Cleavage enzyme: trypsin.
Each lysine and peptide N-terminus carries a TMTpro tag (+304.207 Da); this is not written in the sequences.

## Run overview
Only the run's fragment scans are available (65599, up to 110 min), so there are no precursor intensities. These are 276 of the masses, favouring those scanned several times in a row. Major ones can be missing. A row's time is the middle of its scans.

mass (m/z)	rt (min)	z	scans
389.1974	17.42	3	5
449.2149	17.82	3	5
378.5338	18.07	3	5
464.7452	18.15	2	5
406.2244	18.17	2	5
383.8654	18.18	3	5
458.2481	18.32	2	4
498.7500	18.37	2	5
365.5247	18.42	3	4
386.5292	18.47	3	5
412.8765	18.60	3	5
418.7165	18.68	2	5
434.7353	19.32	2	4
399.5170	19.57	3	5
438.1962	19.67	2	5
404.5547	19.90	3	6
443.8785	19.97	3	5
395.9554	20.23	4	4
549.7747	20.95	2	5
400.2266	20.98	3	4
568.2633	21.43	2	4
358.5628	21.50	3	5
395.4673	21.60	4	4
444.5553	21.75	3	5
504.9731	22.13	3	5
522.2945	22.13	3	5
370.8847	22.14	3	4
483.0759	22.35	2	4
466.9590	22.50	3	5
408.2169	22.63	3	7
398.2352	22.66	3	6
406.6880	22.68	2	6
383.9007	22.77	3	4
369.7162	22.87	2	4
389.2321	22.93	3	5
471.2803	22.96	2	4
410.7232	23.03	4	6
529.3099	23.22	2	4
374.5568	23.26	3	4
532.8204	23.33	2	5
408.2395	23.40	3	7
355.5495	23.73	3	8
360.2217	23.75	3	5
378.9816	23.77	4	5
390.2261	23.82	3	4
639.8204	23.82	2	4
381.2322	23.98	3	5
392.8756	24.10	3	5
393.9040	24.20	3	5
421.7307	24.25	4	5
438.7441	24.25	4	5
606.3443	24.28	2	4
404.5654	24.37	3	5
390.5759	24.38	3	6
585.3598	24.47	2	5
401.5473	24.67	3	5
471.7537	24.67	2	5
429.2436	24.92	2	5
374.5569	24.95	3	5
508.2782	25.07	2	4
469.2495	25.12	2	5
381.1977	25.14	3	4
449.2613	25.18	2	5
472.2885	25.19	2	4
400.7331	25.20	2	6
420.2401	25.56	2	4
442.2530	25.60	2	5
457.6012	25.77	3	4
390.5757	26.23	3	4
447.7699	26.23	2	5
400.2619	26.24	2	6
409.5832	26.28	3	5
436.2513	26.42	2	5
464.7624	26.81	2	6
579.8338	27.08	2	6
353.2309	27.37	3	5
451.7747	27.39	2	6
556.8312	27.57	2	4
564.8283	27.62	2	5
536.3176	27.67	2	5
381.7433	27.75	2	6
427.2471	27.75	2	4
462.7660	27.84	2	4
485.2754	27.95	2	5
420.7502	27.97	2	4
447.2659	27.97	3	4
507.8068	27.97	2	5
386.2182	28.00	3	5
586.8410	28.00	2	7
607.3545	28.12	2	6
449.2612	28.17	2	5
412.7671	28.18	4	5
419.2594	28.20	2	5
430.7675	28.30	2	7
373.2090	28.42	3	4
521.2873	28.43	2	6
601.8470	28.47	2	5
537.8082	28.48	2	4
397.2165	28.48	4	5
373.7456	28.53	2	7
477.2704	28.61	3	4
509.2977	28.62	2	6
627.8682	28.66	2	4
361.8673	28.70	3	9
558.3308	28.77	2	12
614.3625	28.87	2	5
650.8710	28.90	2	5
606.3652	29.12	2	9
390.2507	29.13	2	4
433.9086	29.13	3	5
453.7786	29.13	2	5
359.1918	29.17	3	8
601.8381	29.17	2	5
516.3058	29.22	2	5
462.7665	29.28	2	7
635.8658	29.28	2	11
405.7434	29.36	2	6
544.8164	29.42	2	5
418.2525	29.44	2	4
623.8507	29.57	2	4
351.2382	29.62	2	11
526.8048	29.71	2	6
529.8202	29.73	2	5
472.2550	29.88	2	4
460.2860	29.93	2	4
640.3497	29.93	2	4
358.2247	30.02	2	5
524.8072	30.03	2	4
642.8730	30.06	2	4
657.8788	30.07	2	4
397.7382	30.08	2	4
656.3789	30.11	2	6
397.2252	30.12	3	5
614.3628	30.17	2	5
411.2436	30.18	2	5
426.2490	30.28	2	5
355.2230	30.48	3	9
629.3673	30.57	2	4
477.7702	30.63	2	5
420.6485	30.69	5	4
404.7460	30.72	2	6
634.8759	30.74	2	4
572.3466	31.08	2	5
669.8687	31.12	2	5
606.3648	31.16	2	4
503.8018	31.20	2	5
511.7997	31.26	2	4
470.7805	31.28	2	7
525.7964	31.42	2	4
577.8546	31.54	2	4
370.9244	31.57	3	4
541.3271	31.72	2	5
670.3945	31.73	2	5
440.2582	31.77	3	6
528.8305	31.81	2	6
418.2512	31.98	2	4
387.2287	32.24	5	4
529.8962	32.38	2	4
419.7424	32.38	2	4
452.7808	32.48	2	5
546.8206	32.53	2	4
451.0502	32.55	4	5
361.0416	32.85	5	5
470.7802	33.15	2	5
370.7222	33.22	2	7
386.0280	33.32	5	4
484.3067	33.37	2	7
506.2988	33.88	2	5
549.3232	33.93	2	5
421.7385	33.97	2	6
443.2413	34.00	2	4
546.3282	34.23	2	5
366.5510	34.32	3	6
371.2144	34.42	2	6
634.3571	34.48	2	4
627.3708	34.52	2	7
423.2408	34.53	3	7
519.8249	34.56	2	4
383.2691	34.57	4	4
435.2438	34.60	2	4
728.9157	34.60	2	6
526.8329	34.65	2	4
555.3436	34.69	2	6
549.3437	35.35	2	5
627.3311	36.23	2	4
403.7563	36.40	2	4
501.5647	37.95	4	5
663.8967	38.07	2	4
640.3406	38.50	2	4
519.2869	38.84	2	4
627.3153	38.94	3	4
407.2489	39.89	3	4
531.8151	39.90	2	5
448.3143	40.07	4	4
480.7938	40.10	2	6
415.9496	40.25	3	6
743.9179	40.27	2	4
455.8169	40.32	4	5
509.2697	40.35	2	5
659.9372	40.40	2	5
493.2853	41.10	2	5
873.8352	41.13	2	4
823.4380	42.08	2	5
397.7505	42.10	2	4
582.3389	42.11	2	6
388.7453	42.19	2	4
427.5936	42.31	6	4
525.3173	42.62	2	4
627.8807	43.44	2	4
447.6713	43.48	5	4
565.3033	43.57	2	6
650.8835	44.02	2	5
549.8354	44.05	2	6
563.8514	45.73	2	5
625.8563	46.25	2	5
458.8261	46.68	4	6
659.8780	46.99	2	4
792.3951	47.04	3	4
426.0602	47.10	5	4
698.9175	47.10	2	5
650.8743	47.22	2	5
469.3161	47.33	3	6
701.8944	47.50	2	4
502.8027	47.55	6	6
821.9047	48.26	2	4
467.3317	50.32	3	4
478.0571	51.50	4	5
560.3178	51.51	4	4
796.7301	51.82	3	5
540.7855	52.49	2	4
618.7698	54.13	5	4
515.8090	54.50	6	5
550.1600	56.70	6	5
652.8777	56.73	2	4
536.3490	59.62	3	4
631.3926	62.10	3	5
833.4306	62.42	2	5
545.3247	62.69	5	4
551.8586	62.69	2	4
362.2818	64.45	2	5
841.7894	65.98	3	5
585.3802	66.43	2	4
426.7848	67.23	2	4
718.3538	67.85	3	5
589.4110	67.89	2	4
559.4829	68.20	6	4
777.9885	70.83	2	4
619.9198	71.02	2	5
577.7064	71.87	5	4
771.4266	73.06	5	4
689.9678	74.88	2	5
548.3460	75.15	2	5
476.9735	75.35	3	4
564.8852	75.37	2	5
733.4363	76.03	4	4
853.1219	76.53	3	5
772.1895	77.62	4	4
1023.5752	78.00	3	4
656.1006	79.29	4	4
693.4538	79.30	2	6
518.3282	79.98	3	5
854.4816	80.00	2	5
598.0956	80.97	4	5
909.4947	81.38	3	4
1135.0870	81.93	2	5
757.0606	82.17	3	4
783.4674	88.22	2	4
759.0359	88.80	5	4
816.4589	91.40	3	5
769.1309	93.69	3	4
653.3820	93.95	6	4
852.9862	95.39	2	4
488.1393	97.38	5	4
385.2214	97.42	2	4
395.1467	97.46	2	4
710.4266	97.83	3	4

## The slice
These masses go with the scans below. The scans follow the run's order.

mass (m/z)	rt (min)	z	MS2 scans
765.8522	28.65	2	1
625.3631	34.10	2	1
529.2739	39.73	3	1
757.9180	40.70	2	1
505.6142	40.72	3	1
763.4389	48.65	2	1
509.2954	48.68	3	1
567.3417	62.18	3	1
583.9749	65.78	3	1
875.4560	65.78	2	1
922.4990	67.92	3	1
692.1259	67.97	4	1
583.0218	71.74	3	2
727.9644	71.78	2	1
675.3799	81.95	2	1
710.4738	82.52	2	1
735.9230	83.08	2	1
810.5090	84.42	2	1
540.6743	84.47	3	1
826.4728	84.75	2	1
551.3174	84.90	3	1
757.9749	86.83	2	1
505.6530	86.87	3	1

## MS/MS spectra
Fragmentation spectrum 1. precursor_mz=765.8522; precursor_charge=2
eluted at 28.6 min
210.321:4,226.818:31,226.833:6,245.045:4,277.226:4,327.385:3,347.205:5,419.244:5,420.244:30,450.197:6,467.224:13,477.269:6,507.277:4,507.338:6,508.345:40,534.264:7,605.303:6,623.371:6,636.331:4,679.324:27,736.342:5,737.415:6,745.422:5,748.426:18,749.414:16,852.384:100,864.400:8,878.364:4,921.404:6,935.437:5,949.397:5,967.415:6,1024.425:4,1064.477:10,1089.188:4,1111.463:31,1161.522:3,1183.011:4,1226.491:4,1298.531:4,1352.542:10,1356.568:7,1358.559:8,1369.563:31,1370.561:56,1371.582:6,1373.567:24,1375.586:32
Peptide matches:
1. DSGN(deam)GQAEYER (confidence 0.99)
Peak annotations: 420.244: b1 | 450.197: y3-NH3 | 467.224: y3 | 507.277: b2 | 679.324: b4 | 736.342: b5 | 852.384: y7 | 864.400: b6 | 935.437: b7 | 949.397: y8-H2O | 967.415: y8 | 1024.425: y9 | 1064.477: b8 | 1111.463: y10 | 1356.568: b10

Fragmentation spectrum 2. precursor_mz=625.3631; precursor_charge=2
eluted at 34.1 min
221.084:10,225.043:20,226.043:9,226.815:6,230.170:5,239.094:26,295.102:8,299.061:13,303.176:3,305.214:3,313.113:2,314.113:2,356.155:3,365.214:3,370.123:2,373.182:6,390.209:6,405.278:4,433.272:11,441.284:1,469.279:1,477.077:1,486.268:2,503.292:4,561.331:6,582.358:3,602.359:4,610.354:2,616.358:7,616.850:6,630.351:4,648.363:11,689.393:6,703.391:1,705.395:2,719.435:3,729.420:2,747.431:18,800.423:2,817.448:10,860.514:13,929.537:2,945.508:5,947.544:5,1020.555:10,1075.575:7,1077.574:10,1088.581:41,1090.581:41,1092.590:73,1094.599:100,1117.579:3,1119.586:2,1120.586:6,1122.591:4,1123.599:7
Peptide matches:
1. QQSVISQR (confidence 0.99)
Peak annotations: 303.176: y2 | 305.214: tag ion | 373.182: y3-NH3 | 390.209: y3 | 405.278: a1 | 433.272: b1 | 486.268: y4-NH3 | 503.292: y4 | 561.331: b2 | 602.359: y5 | 616.358: parent-H2O++ | 616.850: parent-NH3++ | 630.351: b3-H2O | 648.363: b3 | 689.393: y6 | 719.435: a4 | 729.420: b4-H2O | 747.431: b4 | 800.423: y7-NH3 | 817.448: y7 | 860.514: b5 | 929.537: b6-H2O | 947.544: b6

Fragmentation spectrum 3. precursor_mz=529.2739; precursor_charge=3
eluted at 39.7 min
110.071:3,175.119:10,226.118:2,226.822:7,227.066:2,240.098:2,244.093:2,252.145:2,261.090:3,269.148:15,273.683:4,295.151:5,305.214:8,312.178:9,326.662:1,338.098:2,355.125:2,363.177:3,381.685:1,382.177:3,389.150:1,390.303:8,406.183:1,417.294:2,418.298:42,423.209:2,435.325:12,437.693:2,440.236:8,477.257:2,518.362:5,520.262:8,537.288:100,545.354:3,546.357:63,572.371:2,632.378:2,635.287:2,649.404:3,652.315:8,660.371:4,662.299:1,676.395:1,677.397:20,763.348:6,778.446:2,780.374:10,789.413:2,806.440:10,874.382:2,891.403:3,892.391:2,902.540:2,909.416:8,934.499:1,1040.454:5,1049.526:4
Peptide matches:
1. LQMEQDPQHR (confidence 0.99)
Peak annotations: 110.071: imm(H) | 175.119: y1 | 226.118: int(PQ) | 244.093: int(QD) | 261.090: int(ME) | 269.148: y4++ | 295.151: y2-NH3 | 305.214: tag ion | 312.178: y2 | 326.662: y5++ | 363.177: int(PQH) | 381.685: y6-H2O++ | 382.177: y6-NH3++ | 389.150: int(QME) | 390.303: a1 | 418.298: b1 | 423.209: y3-NH3 | 440.236: y3 | 518.362: a2 | 520.262: y4-NH3 | 537.288: y4 | 546.357: b2 | 635.287: y5-NH3 | 649.404: a3 | 652.315: y5 | 660.371: b3-NH3 | 677.397: b3 | 763.348: y6-NH3 | 778.446: a4 | 780.374: y6 | 789.413: b4-NH3 | 806.440: b4 | 891.403: y7-H2O | 892.391: y7-NH3 | 909.416: y7 | 934.499: b5 | 1040.454: y8 | 1049.526: b6

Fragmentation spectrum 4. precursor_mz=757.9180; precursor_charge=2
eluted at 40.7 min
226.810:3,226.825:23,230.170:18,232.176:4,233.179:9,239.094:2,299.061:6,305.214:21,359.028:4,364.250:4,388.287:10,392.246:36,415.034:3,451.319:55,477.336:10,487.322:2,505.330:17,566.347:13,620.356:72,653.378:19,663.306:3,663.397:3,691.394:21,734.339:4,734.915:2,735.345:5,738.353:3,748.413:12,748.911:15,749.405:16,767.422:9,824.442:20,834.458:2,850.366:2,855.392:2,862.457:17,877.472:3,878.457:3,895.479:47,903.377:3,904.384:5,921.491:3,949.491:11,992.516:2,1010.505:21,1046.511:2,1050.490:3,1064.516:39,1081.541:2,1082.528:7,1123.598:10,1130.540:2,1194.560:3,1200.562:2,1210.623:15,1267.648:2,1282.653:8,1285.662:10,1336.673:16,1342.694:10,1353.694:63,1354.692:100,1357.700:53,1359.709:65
Peptide matches:
1. SIDAGNSDK (confidence 0.99)
Peak annotations: 305.214: tag ion | 364.250: a1 | 392.246: b1 | 451.319: y1 | 477.336: a2 | 487.322: b2-H2O | 505.330: b2 | 566.347: y2 | 620.356: b3 | 653.378: y3 | 663.397: a4 | 691.394: b4 | 748.413: b5 | 748.911: parent-H2O++ | 749.405: parent-NH3++ | 767.422: y4 | 824.442: y5 | 834.458: a6 | 862.457: b6 | 877.472: y6-H2O | 878.457: y6-NH3 | 895.479: y6 | 921.491: a7 | 949.491: b7 | 1010.505: y7 | 1046.511: b8-H2O | 1064.516: b8 | 1123.598: y8

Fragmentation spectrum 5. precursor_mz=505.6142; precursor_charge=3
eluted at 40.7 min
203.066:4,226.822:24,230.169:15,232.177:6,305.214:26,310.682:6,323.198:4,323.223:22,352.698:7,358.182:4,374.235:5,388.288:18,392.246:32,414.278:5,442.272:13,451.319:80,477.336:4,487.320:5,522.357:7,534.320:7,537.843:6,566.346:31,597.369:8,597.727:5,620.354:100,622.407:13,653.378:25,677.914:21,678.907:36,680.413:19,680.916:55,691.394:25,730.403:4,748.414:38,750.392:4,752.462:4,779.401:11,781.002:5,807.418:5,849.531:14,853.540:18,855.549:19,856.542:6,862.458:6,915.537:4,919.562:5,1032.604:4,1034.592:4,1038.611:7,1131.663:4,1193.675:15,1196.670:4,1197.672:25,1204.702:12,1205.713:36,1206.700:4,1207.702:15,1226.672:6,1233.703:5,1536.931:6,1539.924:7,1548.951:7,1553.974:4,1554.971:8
Same neutral mass as scan 4, in a different charge state and at about the same time. Shared peaks include scan 4's b1, b3, b4, b5, b6, y1, y2 and y3.
Peptide matches:
1. SIDAGNSDK (confidence 0.99)
Peak annotations: 305.214: tag ion | 392.246: b1 | 451.319: y1 | 477.336: a2 | 487.320: b2-H2O | 566.346: y2 | 620.354: b3 | 653.378: y3 | 691.394: b4 | 730.403: b5-H2O | 748.414: b5 | 750.392: y4-NH3 | 807.418: y5-NH3 | 862.458: b6

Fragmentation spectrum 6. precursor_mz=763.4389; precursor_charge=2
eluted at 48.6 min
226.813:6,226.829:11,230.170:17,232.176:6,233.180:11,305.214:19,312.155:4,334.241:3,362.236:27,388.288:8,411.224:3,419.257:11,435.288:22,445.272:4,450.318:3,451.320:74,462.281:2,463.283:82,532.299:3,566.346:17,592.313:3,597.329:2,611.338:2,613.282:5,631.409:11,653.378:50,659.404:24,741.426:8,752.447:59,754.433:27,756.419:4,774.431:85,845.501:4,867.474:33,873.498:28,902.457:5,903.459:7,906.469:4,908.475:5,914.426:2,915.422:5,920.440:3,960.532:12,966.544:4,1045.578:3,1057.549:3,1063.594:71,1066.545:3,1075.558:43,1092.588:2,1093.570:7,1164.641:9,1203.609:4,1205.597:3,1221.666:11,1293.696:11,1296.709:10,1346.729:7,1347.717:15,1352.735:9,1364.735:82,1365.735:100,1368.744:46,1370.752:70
Peptide matches:
1. GTPVDVSDK (confidence 0.99)
Peak annotations: 305.214: tag ion | 312.155: int(PVD) | 334.241: a1 | 362.236: b1 | 411.224: int(PVDV) | 435.288: a2 | 445.272: b2-H2O | 451.320: y1 | 463.283: b2 | 532.299: y7++ | 566.346: y2 | 613.282: int(PVDVSD) | 631.409: a4 | 653.378: y3 | 659.404: b4 | 752.447: y4 | 754.433: parent-H2O++ | 756.419: b5-H2O | 774.431: b5 | 845.501: a6 | 867.474: y5 | 873.498: b6 | 960.532: b7 | 966.544: y6 | 1045.578: y7-H2O | 1057.549: b8-H2O | 1063.594: y7 | 1075.558: b8 | 1164.641: y8

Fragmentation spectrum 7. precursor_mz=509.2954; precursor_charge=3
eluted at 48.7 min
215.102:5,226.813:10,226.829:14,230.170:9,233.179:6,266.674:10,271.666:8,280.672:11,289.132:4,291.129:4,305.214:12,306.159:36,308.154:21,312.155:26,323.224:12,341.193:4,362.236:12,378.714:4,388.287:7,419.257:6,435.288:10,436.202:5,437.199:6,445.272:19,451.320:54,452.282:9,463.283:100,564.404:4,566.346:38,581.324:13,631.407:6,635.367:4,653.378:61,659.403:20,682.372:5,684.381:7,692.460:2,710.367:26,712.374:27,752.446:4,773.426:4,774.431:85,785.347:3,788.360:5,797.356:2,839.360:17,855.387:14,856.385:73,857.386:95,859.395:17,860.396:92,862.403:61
Same neutral mass as scan 6, at another charge and at about the same time. Shared peaks include scan 6's b1, b2, b4, b5, y1, y2, y3 and y4.
Peptide matches:
1. GTPVDVSDK (confidence 0.99)
Peak annotations: 305.214: tag ion | 312.155: int(PVD) | 362.236: b1 | 435.288: a2 | 445.272: b2-H2O | 451.320: y1 | 463.283: b2 | 566.346: y2 | 631.407: a4 | 635.367: y3-H2O | 653.378: y3 | 659.403: b4 | 752.446: y4 | 774.431: b5

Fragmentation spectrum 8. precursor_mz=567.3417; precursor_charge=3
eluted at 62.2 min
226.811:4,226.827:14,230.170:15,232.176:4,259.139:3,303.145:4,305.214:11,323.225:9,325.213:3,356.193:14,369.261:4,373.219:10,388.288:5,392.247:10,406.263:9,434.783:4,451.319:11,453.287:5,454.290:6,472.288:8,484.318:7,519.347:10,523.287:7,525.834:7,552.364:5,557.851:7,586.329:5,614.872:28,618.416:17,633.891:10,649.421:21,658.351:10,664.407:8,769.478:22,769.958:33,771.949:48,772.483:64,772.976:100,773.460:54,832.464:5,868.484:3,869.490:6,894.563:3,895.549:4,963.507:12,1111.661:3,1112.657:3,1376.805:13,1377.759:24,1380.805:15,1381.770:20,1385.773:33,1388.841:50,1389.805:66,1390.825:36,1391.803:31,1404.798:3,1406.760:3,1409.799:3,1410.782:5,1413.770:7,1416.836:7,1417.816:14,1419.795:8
Peptide matches:
1. KMVFNVPTR (confidence 0.90)
Peak annotations: 259.139: y2-NH3 | 305.214: tag ion | 356.193: y3-NH3 | 369.261: b1++ | 373.219: y3 | 434.783: b2++ | 472.288: y4 | 484.318: b3++ | 557.851: b4++ | 586.329: y5 | 614.872: b5++ | 664.407: b6++ | 832.464: y7 | 963.507: y8

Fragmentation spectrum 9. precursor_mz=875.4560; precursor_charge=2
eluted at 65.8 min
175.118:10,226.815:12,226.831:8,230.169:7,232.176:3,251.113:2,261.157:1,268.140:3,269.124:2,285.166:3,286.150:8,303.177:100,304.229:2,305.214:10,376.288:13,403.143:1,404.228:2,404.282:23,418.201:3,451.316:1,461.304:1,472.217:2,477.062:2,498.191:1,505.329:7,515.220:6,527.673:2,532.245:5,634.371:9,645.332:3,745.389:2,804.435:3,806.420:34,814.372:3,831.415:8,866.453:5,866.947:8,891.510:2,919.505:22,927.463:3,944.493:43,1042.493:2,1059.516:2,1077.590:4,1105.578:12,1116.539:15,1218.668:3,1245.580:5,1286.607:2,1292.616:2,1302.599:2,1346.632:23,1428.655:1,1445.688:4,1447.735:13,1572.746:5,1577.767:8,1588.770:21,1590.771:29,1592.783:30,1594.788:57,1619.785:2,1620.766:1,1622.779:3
Peptide matches:
1. VTEGDIWINDQR (confidence 0.99)
Peak annotations: 175.118: y1 | 285.166: y2-H2O | 286.150: y2-NH3 | 303.177: y2 | 305.214: tag ion | 376.288: a1 | 403.143: int(TEGD) | 404.282: b1 | 418.201: y3 | 472.217: int(GDIW) | 505.329: b2 | 515.220: y4-NH3 | 532.245: y4 | 634.371: b3 | 645.332: y5 | 806.420: b5 | 831.415: y6 | 866.453: parent-H2O++ | 866.947: parent-NH3++ | 891.510: a6 | 919.505: b6 | 927.463: y7-NH3 | 944.493: y7 | 1042.493: y8-NH3 | 1059.516: y8 | 1077.590: a7 | 1105.578: b7 | 1116.539: y9 | 1218.668: b8 | 1245.580: y10 | 1346.632: y11 | 1447.735: b10

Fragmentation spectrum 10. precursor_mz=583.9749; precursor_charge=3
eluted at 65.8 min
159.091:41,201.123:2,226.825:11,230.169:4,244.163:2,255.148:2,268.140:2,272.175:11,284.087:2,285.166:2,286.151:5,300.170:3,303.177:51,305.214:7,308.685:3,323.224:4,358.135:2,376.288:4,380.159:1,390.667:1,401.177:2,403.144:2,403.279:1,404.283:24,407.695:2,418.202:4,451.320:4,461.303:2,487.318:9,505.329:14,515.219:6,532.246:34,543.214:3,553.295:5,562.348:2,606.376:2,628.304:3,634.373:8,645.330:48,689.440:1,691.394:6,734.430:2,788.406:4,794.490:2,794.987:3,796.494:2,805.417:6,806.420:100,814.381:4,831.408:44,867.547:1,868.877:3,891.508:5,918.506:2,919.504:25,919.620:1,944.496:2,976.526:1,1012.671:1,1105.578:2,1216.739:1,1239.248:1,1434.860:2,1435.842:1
The same neutral mass as scan 9, at another charge and at about the same time. Shared peaks include scan 9's b6, b7, y2, y3, y4, y5, y6 and y7.
Peptide matches:
1. VTEGDIWINDQR (confidence 0.99)
Peak annotations: 159.091: imm(W) | 272.175: int(IW-CO) | 285.166: y2-H2O | 286.151: y2-NH3 | 300.170: int(IW) | 303.177: y2 | 305.214: tag ion | 358.135: int(NDQ) | 376.288: a1 | 401.177: y3-NH3 | 403.144: int(TEGD) | 404.283: b1 | 407.695: y6-NH3++ | 418.202: y3 | 487.318: b2-H2O | 505.329: b2 | 515.219: y4-NH3 | 532.246: y4 | 606.376: a3 | 628.304: y5-NH3 | 634.373: b3 | 645.330: y5 | 691.394: b4 | 788.406: b5-H2O | 806.420: b5 | 814.381: y6-NH3 | 831.408: y6 | 891.508: a6 | 919.504: b6 | 944.496: y7 | 1105.578: b7

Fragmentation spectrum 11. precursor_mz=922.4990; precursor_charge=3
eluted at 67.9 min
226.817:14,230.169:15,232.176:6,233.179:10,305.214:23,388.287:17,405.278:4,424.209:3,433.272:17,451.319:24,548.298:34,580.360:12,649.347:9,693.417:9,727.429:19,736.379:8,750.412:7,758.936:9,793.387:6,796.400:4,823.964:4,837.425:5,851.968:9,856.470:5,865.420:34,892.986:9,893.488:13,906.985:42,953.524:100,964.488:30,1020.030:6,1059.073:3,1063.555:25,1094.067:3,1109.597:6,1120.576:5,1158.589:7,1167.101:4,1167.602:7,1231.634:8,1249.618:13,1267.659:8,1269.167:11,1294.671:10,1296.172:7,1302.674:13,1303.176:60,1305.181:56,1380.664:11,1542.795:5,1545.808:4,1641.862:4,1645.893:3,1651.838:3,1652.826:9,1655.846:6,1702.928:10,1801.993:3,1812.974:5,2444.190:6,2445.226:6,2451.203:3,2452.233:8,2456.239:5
Peptide matches:
1. QDTSEVVGEMKPEFEK (confidence 0.99)
Peak annotations: 305.214: tag ion | 405.278: a1 | 433.272: b1 | 451.319: y1 | 548.298: b2 | 580.360: y2 | 649.347: b3 | 693.417: y6++ | 727.429: y3 | 736.379: b4 | 750.412: int(GEMK) | 758.936: y7++ | 837.425: a5 | 851.968: y9++ | 856.470: y4 | 865.420: b5 | 892.986: y10-NH3++ | 893.488: y10-NH3++ isotope | 906.985: b11++ | 953.524: y5 | 964.488: b6 | 1020.030: b13++ | 1059.073: y13++ | 1063.555: b7 | 1109.597: y14++ | 1120.576: b8 | 1158.589: y15-NH3++ | 1167.101: y15++ | 1167.602: y15++ isotope | 1249.618: b9 | 1380.664: b10 | 1645.893: y8 | 1702.928: y9 | 1801.993: y10 | 1812.974: b11

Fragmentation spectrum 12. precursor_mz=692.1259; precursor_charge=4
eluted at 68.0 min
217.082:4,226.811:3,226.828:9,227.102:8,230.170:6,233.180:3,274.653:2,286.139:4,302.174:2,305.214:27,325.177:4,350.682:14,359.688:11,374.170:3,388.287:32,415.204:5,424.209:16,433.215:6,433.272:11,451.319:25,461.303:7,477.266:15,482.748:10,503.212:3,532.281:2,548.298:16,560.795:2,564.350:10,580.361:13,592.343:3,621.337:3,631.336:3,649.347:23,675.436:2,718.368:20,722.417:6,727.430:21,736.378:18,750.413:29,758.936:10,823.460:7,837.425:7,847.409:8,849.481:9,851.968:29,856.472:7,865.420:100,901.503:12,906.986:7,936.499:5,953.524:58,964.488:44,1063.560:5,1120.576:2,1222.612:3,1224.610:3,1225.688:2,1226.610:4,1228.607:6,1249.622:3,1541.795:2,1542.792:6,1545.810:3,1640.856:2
The same neutral mass as scan 11, at another charge and at about the same time. Recurring here: scan 11's b11++, y1, y2, y3, y4, y5, y7++ and y9++.
Peptide matches:
1. QDTSEVVGEMKPEFEK (confidence 0.99)
Peak annotations: 217.082: int(DT) | 227.102: int(PE) | 286.139: int(VGE) | 305.214: tag ion | 374.170: int(PEF) | 433.272: b1 | 451.319: y1 | 477.266: y5++ | 503.212: int(PEFE) | 548.298: b2 | 564.350: int(MK) | 580.361: y2 | 631.336: b3-H2O | 649.347: b3 | 718.368: b4-H2O | 727.430: y3 | 736.378: b4 | 750.413: int(GEMK) | 758.936: y7++ | 823.460: y8++ | 837.425: a5 | 847.409: b5-H2O | 851.968: y9++ | 856.472: y4 | 865.420: b5 | 901.503: y10++ | 906.986: b11++ | 936.499: y5-NH3 | 953.524: y5 | 964.488: b6 | 1063.560: b7 | 1120.576: b8 | 1249.622: b9

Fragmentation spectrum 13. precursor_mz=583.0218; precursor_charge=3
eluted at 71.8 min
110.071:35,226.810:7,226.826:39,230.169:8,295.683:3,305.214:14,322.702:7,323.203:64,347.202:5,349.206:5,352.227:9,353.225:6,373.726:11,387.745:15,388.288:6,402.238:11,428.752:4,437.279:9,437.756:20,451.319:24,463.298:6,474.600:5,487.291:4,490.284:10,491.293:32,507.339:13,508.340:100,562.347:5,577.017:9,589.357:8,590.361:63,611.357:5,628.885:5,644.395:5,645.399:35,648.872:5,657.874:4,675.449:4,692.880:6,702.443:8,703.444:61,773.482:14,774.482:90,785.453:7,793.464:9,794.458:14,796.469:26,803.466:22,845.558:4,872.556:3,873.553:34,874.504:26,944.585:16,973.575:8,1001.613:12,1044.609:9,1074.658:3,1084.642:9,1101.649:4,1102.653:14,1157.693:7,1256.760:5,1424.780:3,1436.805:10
Peptide matches:
1. WVLAVAGTHGK (confidence 0.99)
Peak annotations: 110.071: imm(H) | 305.214: tag ion | 323.203: y3++ | 373.726: y4++ | 402.238: y5++ | 428.752: y6-H2O++ | 437.756: y6++ | 451.319: y1 | 463.298: a1 | 487.291: y7++ | 491.293: b1 | 508.340: y2 | 577.017: parent-H2O+++ | 590.361: b2 | 611.357: b9-H2O++ | 628.885: y10++ | 645.399: y3 | 648.872: b10++ | 675.449: a3 | 703.444: b3 | 774.482: b4 | 785.453: y5-H2O | 803.466: y5 | 845.558: a5 | 873.553: b5 | 874.504: y6 | 944.585: b6 | 973.575: y7 | 1001.613: b7 | 1044.609: y8 | 1074.658: a8 | 1084.642: b8-H2O | 1102.653: b8 | 1157.693: y9 | 1256.760: y10

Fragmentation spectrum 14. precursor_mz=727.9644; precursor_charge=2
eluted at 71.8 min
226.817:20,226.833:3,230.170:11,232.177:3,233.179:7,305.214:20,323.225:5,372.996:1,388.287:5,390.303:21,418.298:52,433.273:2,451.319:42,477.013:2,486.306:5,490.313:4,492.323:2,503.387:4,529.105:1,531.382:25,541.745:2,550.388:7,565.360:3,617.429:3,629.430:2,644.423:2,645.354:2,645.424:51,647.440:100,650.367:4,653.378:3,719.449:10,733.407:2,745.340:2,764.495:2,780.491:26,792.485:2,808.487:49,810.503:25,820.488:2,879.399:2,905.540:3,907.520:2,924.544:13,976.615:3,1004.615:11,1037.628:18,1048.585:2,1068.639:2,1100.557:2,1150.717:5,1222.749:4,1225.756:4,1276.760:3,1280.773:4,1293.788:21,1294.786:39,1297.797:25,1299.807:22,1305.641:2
Peptide matches:
1. LLNYPVK (confidence 0.99)
Peak annotations: 305.214: tag ion | 390.303: a1 | 418.298: b1 | 451.319: y1 | 503.387: a2 | 531.382: b2 | 550.388: y2 | 617.429: a3 | 629.430: y3-H2O | 645.424: b3 | 647.440: y3 | 719.449: parent-NH3++ | 780.491: a4 | 808.487: b4 | 810.503: y4 | 905.540: b5 | 907.520: y5-NH3 | 924.544: y5 | 976.615: a6 | 1004.615: b6 | 1037.628: y6

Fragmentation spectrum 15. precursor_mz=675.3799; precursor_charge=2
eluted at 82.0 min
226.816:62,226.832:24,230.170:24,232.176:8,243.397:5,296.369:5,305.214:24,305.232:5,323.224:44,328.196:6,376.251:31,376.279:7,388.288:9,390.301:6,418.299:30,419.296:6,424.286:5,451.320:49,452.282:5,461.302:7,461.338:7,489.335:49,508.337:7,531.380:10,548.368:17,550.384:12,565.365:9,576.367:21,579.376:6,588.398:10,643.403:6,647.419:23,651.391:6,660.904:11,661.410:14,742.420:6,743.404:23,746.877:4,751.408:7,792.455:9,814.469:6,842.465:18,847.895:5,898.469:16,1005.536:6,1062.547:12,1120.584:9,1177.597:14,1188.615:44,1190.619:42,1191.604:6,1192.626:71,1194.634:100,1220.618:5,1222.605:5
Peptide matches:
1. FFSGVYGLR (confidence 0.90)
Peak annotations: 305.214: tag ion | 328.196: y3-NH3 | 424.286: a1 | 452.282: b1 | 743.404: b4 | 751.408: y7 | 842.465: b5 | 898.469: y8 | 1005.536: b6 | 1062.547: b7

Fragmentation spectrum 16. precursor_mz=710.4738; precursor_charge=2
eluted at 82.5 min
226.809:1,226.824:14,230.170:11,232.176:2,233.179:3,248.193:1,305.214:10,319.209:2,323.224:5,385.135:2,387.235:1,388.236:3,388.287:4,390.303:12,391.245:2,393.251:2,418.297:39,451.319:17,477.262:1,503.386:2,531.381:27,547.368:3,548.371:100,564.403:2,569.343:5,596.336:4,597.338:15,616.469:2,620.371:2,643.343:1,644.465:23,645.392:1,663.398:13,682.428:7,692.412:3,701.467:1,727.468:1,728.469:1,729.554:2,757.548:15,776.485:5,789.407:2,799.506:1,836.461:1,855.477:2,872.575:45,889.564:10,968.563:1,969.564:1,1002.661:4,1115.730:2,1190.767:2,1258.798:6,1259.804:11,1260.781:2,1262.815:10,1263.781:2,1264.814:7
Peptide matches:
1. LILIDPK (confidence 0.99)
Peak annotations: 305.214: tag ion | 390.303: a1 | 418.297: b1 | 451.319: y1 | 503.386: a2 | 531.381: b2 | 548.371: y2 | 616.469: a3 | 644.465: b3 | 645.392: y3-H2O | 663.398: y3 | 701.467: parent-H2O++ | 729.554: a4 | 757.548: b4 | 776.485: y4 | 872.575: b5 | 889.564: y5

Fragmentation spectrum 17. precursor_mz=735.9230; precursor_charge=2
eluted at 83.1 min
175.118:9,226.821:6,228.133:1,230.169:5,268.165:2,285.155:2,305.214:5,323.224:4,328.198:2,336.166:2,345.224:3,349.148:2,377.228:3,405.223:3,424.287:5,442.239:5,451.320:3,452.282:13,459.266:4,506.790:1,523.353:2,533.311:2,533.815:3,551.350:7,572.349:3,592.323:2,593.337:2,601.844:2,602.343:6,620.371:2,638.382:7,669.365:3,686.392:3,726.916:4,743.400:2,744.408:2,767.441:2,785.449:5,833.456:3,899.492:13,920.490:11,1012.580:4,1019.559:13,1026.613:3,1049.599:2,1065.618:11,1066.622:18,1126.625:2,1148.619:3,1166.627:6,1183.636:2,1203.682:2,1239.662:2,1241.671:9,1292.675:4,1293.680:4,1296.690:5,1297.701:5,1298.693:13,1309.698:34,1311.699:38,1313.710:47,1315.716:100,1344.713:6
Peptide matches:
1. FVSFNINGLR (confidence 0.99)
Peak annotations: 175.118: y1 | 285.155: int(ING) | 305.214: tag ion | 328.198: y3-NH3 | 345.224: y3 | 349.148: int(SFN) | 424.287: a1 | 442.239: y4-NH3 | 452.282: b1 | 459.266: y4 | 523.353: a2 | 551.350: b2 | 572.349: y5 | 620.371: b3-H2O | 638.382: b3 | 669.365: y6-NH3 | 686.392: y6 | 726.916: parent-H2O++ | 767.441: b4-H2O | 785.449: b4 | 833.456: y7 | 899.492: b5 | 920.490: y8 | 1012.580: b6 | 1019.559: y9 | 1126.625: b7 | 1183.636: b8

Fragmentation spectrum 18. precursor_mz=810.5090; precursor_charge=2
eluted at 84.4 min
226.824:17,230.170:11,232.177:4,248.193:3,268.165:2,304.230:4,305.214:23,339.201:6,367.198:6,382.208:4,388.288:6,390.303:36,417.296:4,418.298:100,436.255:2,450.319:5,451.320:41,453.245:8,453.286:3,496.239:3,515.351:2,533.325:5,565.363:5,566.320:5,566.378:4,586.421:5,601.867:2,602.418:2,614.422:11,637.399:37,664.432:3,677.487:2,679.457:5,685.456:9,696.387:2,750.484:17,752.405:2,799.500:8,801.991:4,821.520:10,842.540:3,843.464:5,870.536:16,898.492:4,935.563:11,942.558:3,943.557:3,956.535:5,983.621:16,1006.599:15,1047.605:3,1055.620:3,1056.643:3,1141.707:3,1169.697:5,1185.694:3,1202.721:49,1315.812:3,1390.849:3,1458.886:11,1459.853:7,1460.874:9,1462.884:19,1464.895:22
Peptide matches:
1. LPVANALWK (confidence 0.99)
Peak annotations: 268.165: int(PVA) | 305.214: tag ion | 382.208: int(PVAN) | 390.303: a1 | 418.298: b1 | 451.320: y1 | 453.245: int(PVANA) | 515.351: b2 | 586.421: a3 | 601.867: y8++ | 614.422: b3 | 637.399: y2 | 685.456: b4 | 750.484: y3 | 799.500: b5 | 801.991: parent-NH3++ | 821.520: y4 | 842.540: a6 | 870.536: b6 | 935.563: y5 | 983.621: b7 | 1006.599: y6 | 1141.707: a8 | 1169.697: b8 | 1185.694: y8-NH3 | 1202.721: y8

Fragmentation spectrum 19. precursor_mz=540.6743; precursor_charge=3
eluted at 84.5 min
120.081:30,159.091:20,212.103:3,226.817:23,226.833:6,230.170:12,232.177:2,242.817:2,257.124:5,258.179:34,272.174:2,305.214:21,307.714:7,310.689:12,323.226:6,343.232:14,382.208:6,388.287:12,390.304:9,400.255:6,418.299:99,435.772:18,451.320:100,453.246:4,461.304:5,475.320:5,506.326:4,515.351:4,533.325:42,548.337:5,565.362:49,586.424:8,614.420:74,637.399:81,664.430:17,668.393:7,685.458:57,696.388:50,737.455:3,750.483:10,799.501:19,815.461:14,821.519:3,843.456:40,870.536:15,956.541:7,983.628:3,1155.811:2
The same neutral mass as scan 18, in a different charge state and at about the same time. Recurring here: that scan's b4, b5, b6, b7, y1, y2, y3 and y4.
Peptide matches:
1. LPVANALWK (confidence 0.99)
Peak annotations: 159.091: imm(W) | 257.124: int(ANA) | 305.214: tag ion | 310.689: y2-NH3++ | 382.208: int(PVAN) | 390.304: a1 | 418.299: b1 | 451.320: y1 | 453.246: int(PVANA) | 515.351: b2 | 586.424: a3 | 614.420: b3 | 637.399: y2 | 685.458: b4 | 750.483: y3 | 799.501: b5 | 821.519: y4 | 870.536: b6 | 983.628: b7

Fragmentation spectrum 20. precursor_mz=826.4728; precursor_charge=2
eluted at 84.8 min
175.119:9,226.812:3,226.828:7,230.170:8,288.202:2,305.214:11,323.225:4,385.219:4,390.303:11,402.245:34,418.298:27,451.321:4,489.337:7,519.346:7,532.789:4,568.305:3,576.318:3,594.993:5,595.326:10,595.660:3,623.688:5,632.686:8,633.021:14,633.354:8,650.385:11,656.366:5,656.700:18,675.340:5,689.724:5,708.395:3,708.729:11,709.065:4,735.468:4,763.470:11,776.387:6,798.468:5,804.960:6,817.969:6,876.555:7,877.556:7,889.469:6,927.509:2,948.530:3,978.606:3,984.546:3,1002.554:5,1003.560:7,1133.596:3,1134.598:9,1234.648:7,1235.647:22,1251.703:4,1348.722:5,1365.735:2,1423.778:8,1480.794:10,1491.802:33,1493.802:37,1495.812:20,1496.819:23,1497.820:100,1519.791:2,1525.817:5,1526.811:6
Peptide matches:
1. LTMLLTGTDNIR (confidence 0.99)
Peak annotations: 175.119: y1 | 288.202: y2 | 305.214: tag ion | 385.219: y3-NH3 | 390.303: a1 | 402.245: y3 | 418.298: b1 | 519.346: b2 | 650.385: b3 | 675.340: y6 | 763.470: b4 | 776.387: y7 | 876.555: b5 | 877.556: b5 isotope | 889.469: y8 | 984.546: y9-H2O | 1002.554: y9 | 1133.596: y10 | 1234.648: y11

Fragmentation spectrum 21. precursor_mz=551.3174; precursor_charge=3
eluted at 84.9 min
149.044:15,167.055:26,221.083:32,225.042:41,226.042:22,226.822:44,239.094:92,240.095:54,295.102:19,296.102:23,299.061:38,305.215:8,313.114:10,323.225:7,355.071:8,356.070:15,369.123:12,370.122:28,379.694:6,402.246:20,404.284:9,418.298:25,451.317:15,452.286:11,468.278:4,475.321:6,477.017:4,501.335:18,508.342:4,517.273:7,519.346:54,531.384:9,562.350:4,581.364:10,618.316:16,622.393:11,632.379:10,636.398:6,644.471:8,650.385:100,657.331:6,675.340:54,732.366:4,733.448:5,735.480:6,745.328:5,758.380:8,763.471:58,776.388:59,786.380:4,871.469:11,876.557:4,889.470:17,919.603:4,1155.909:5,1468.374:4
Same neutral mass as scan 20, in a different charge state and at about the same time. The peaks in common include scan 20's b2, b3, b4, b5, y3, y6, y7 and y8.
Peptide matches:
1. LTMLLTGTDNIR (confidence 0.99)
Peak annotations: 305.215: tag ion | 379.694: y7-H2O++ | 402.246: y3 | 418.298: b1 | 501.335: b2-H2O | 517.273: y4 | 519.346: b2 | 618.316: y5 | 622.393: a3 | 632.379: b3-H2O | 650.385: b3 | 657.331: y6-H2O | 675.340: y6 | 735.480: a4 | 758.380: y7-H2O | 763.471: b4 | 776.388: y7 | 871.469: y8-H2O | 876.557: b5 | 889.470: y8

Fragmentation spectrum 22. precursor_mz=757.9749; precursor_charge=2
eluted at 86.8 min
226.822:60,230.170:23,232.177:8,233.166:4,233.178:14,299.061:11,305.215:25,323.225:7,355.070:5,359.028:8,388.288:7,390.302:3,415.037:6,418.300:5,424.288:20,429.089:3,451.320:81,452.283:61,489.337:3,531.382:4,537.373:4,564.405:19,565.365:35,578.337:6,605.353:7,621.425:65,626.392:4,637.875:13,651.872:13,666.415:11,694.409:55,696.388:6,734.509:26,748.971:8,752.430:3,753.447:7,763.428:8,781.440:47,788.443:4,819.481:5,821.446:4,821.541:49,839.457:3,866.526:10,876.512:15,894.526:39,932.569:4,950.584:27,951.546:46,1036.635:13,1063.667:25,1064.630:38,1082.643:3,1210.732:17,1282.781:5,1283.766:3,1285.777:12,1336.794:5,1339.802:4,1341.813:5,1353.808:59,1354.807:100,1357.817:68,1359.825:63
Peptide matches:
1. FLESLGIK (confidence 0.99)
Peak annotations: 305.215: tag ion | 424.288: a1 | 451.320: y1 | 452.283: b1 | 537.373: a2 | 564.405: y2 | 565.365: b2 | 621.425: y3 | 666.415: a3 | 694.409: b3 | 734.509: y4 | 748.971: parent-H2O++ | 753.447: a4 | 763.428: b4-H2O | 781.440: b4 | 821.541: y5 | 866.526: a5 | 876.512: b5-H2O | 894.526: b5 | 932.569: y6-H2O | 950.584: y6 | 951.546: b6 | 1036.635: a7 | 1063.667: y7 | 1064.630: b7

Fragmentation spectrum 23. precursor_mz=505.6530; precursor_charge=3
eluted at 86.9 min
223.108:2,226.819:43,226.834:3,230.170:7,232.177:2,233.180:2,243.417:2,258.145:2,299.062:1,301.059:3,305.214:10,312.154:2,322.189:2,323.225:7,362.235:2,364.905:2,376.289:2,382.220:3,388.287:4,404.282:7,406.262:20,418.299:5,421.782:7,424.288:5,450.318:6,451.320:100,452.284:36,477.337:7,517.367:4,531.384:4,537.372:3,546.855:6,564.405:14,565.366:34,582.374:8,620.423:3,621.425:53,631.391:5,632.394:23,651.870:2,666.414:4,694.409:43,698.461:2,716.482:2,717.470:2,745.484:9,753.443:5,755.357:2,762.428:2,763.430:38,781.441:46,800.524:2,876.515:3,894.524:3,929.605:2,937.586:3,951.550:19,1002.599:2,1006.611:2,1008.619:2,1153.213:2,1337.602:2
The same neutral mass as scan 22, in a different charge state and at about the same time. Recurring here: scan 22's b2, b3, b4, b5, b6, y1, y2 and y3.
Peptide matches:
1. FLESLGIK (confidence 0.99)
Peak annotations: 258.145: int(SLG) | 305.214: tag ion | 424.288: a1 | 451.320: y1 | 452.284: b1 | 537.372: a2 | 564.405: y2 | 565.366: b2 | 621.425: y3 | 666.414: a3 | 694.409: b3 | 753.443: a4 | 763.430: b4-H2O | 781.441: b4 | 876.515: b5-H2O | 894.524: b5 | 951.550: b6

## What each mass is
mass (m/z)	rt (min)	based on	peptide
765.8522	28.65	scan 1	DSGN(deam)GQAEYER
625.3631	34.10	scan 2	QQSVISQR
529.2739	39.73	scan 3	LQMEQDPQHR
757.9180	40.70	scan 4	SIDAGNSDK
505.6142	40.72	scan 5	SIDAGNSDK
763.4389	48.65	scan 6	GTPVDVSDK
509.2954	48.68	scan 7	GTPVDVSDK
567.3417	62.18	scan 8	KMVFNVPTR
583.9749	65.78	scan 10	VTEGDIWINDQR
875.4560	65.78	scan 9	VTEGDIWINDQR
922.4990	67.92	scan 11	QDTSEVVGEMKPEFEK
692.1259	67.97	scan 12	QDTSEVVGEMKPEFEK
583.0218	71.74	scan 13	WVLAVAGTHGK
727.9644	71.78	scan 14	LLNYPVK
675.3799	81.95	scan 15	FFSGVYGLR
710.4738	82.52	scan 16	LILIDPK
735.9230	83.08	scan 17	FVSFNINGLR
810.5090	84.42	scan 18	LPVANALWK
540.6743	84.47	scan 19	LPVANALWK
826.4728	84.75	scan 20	LTMLLTGTDNIR
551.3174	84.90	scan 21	LTMLLTGTDNIR
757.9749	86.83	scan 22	FLESLGIK
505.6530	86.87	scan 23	FLESLGIK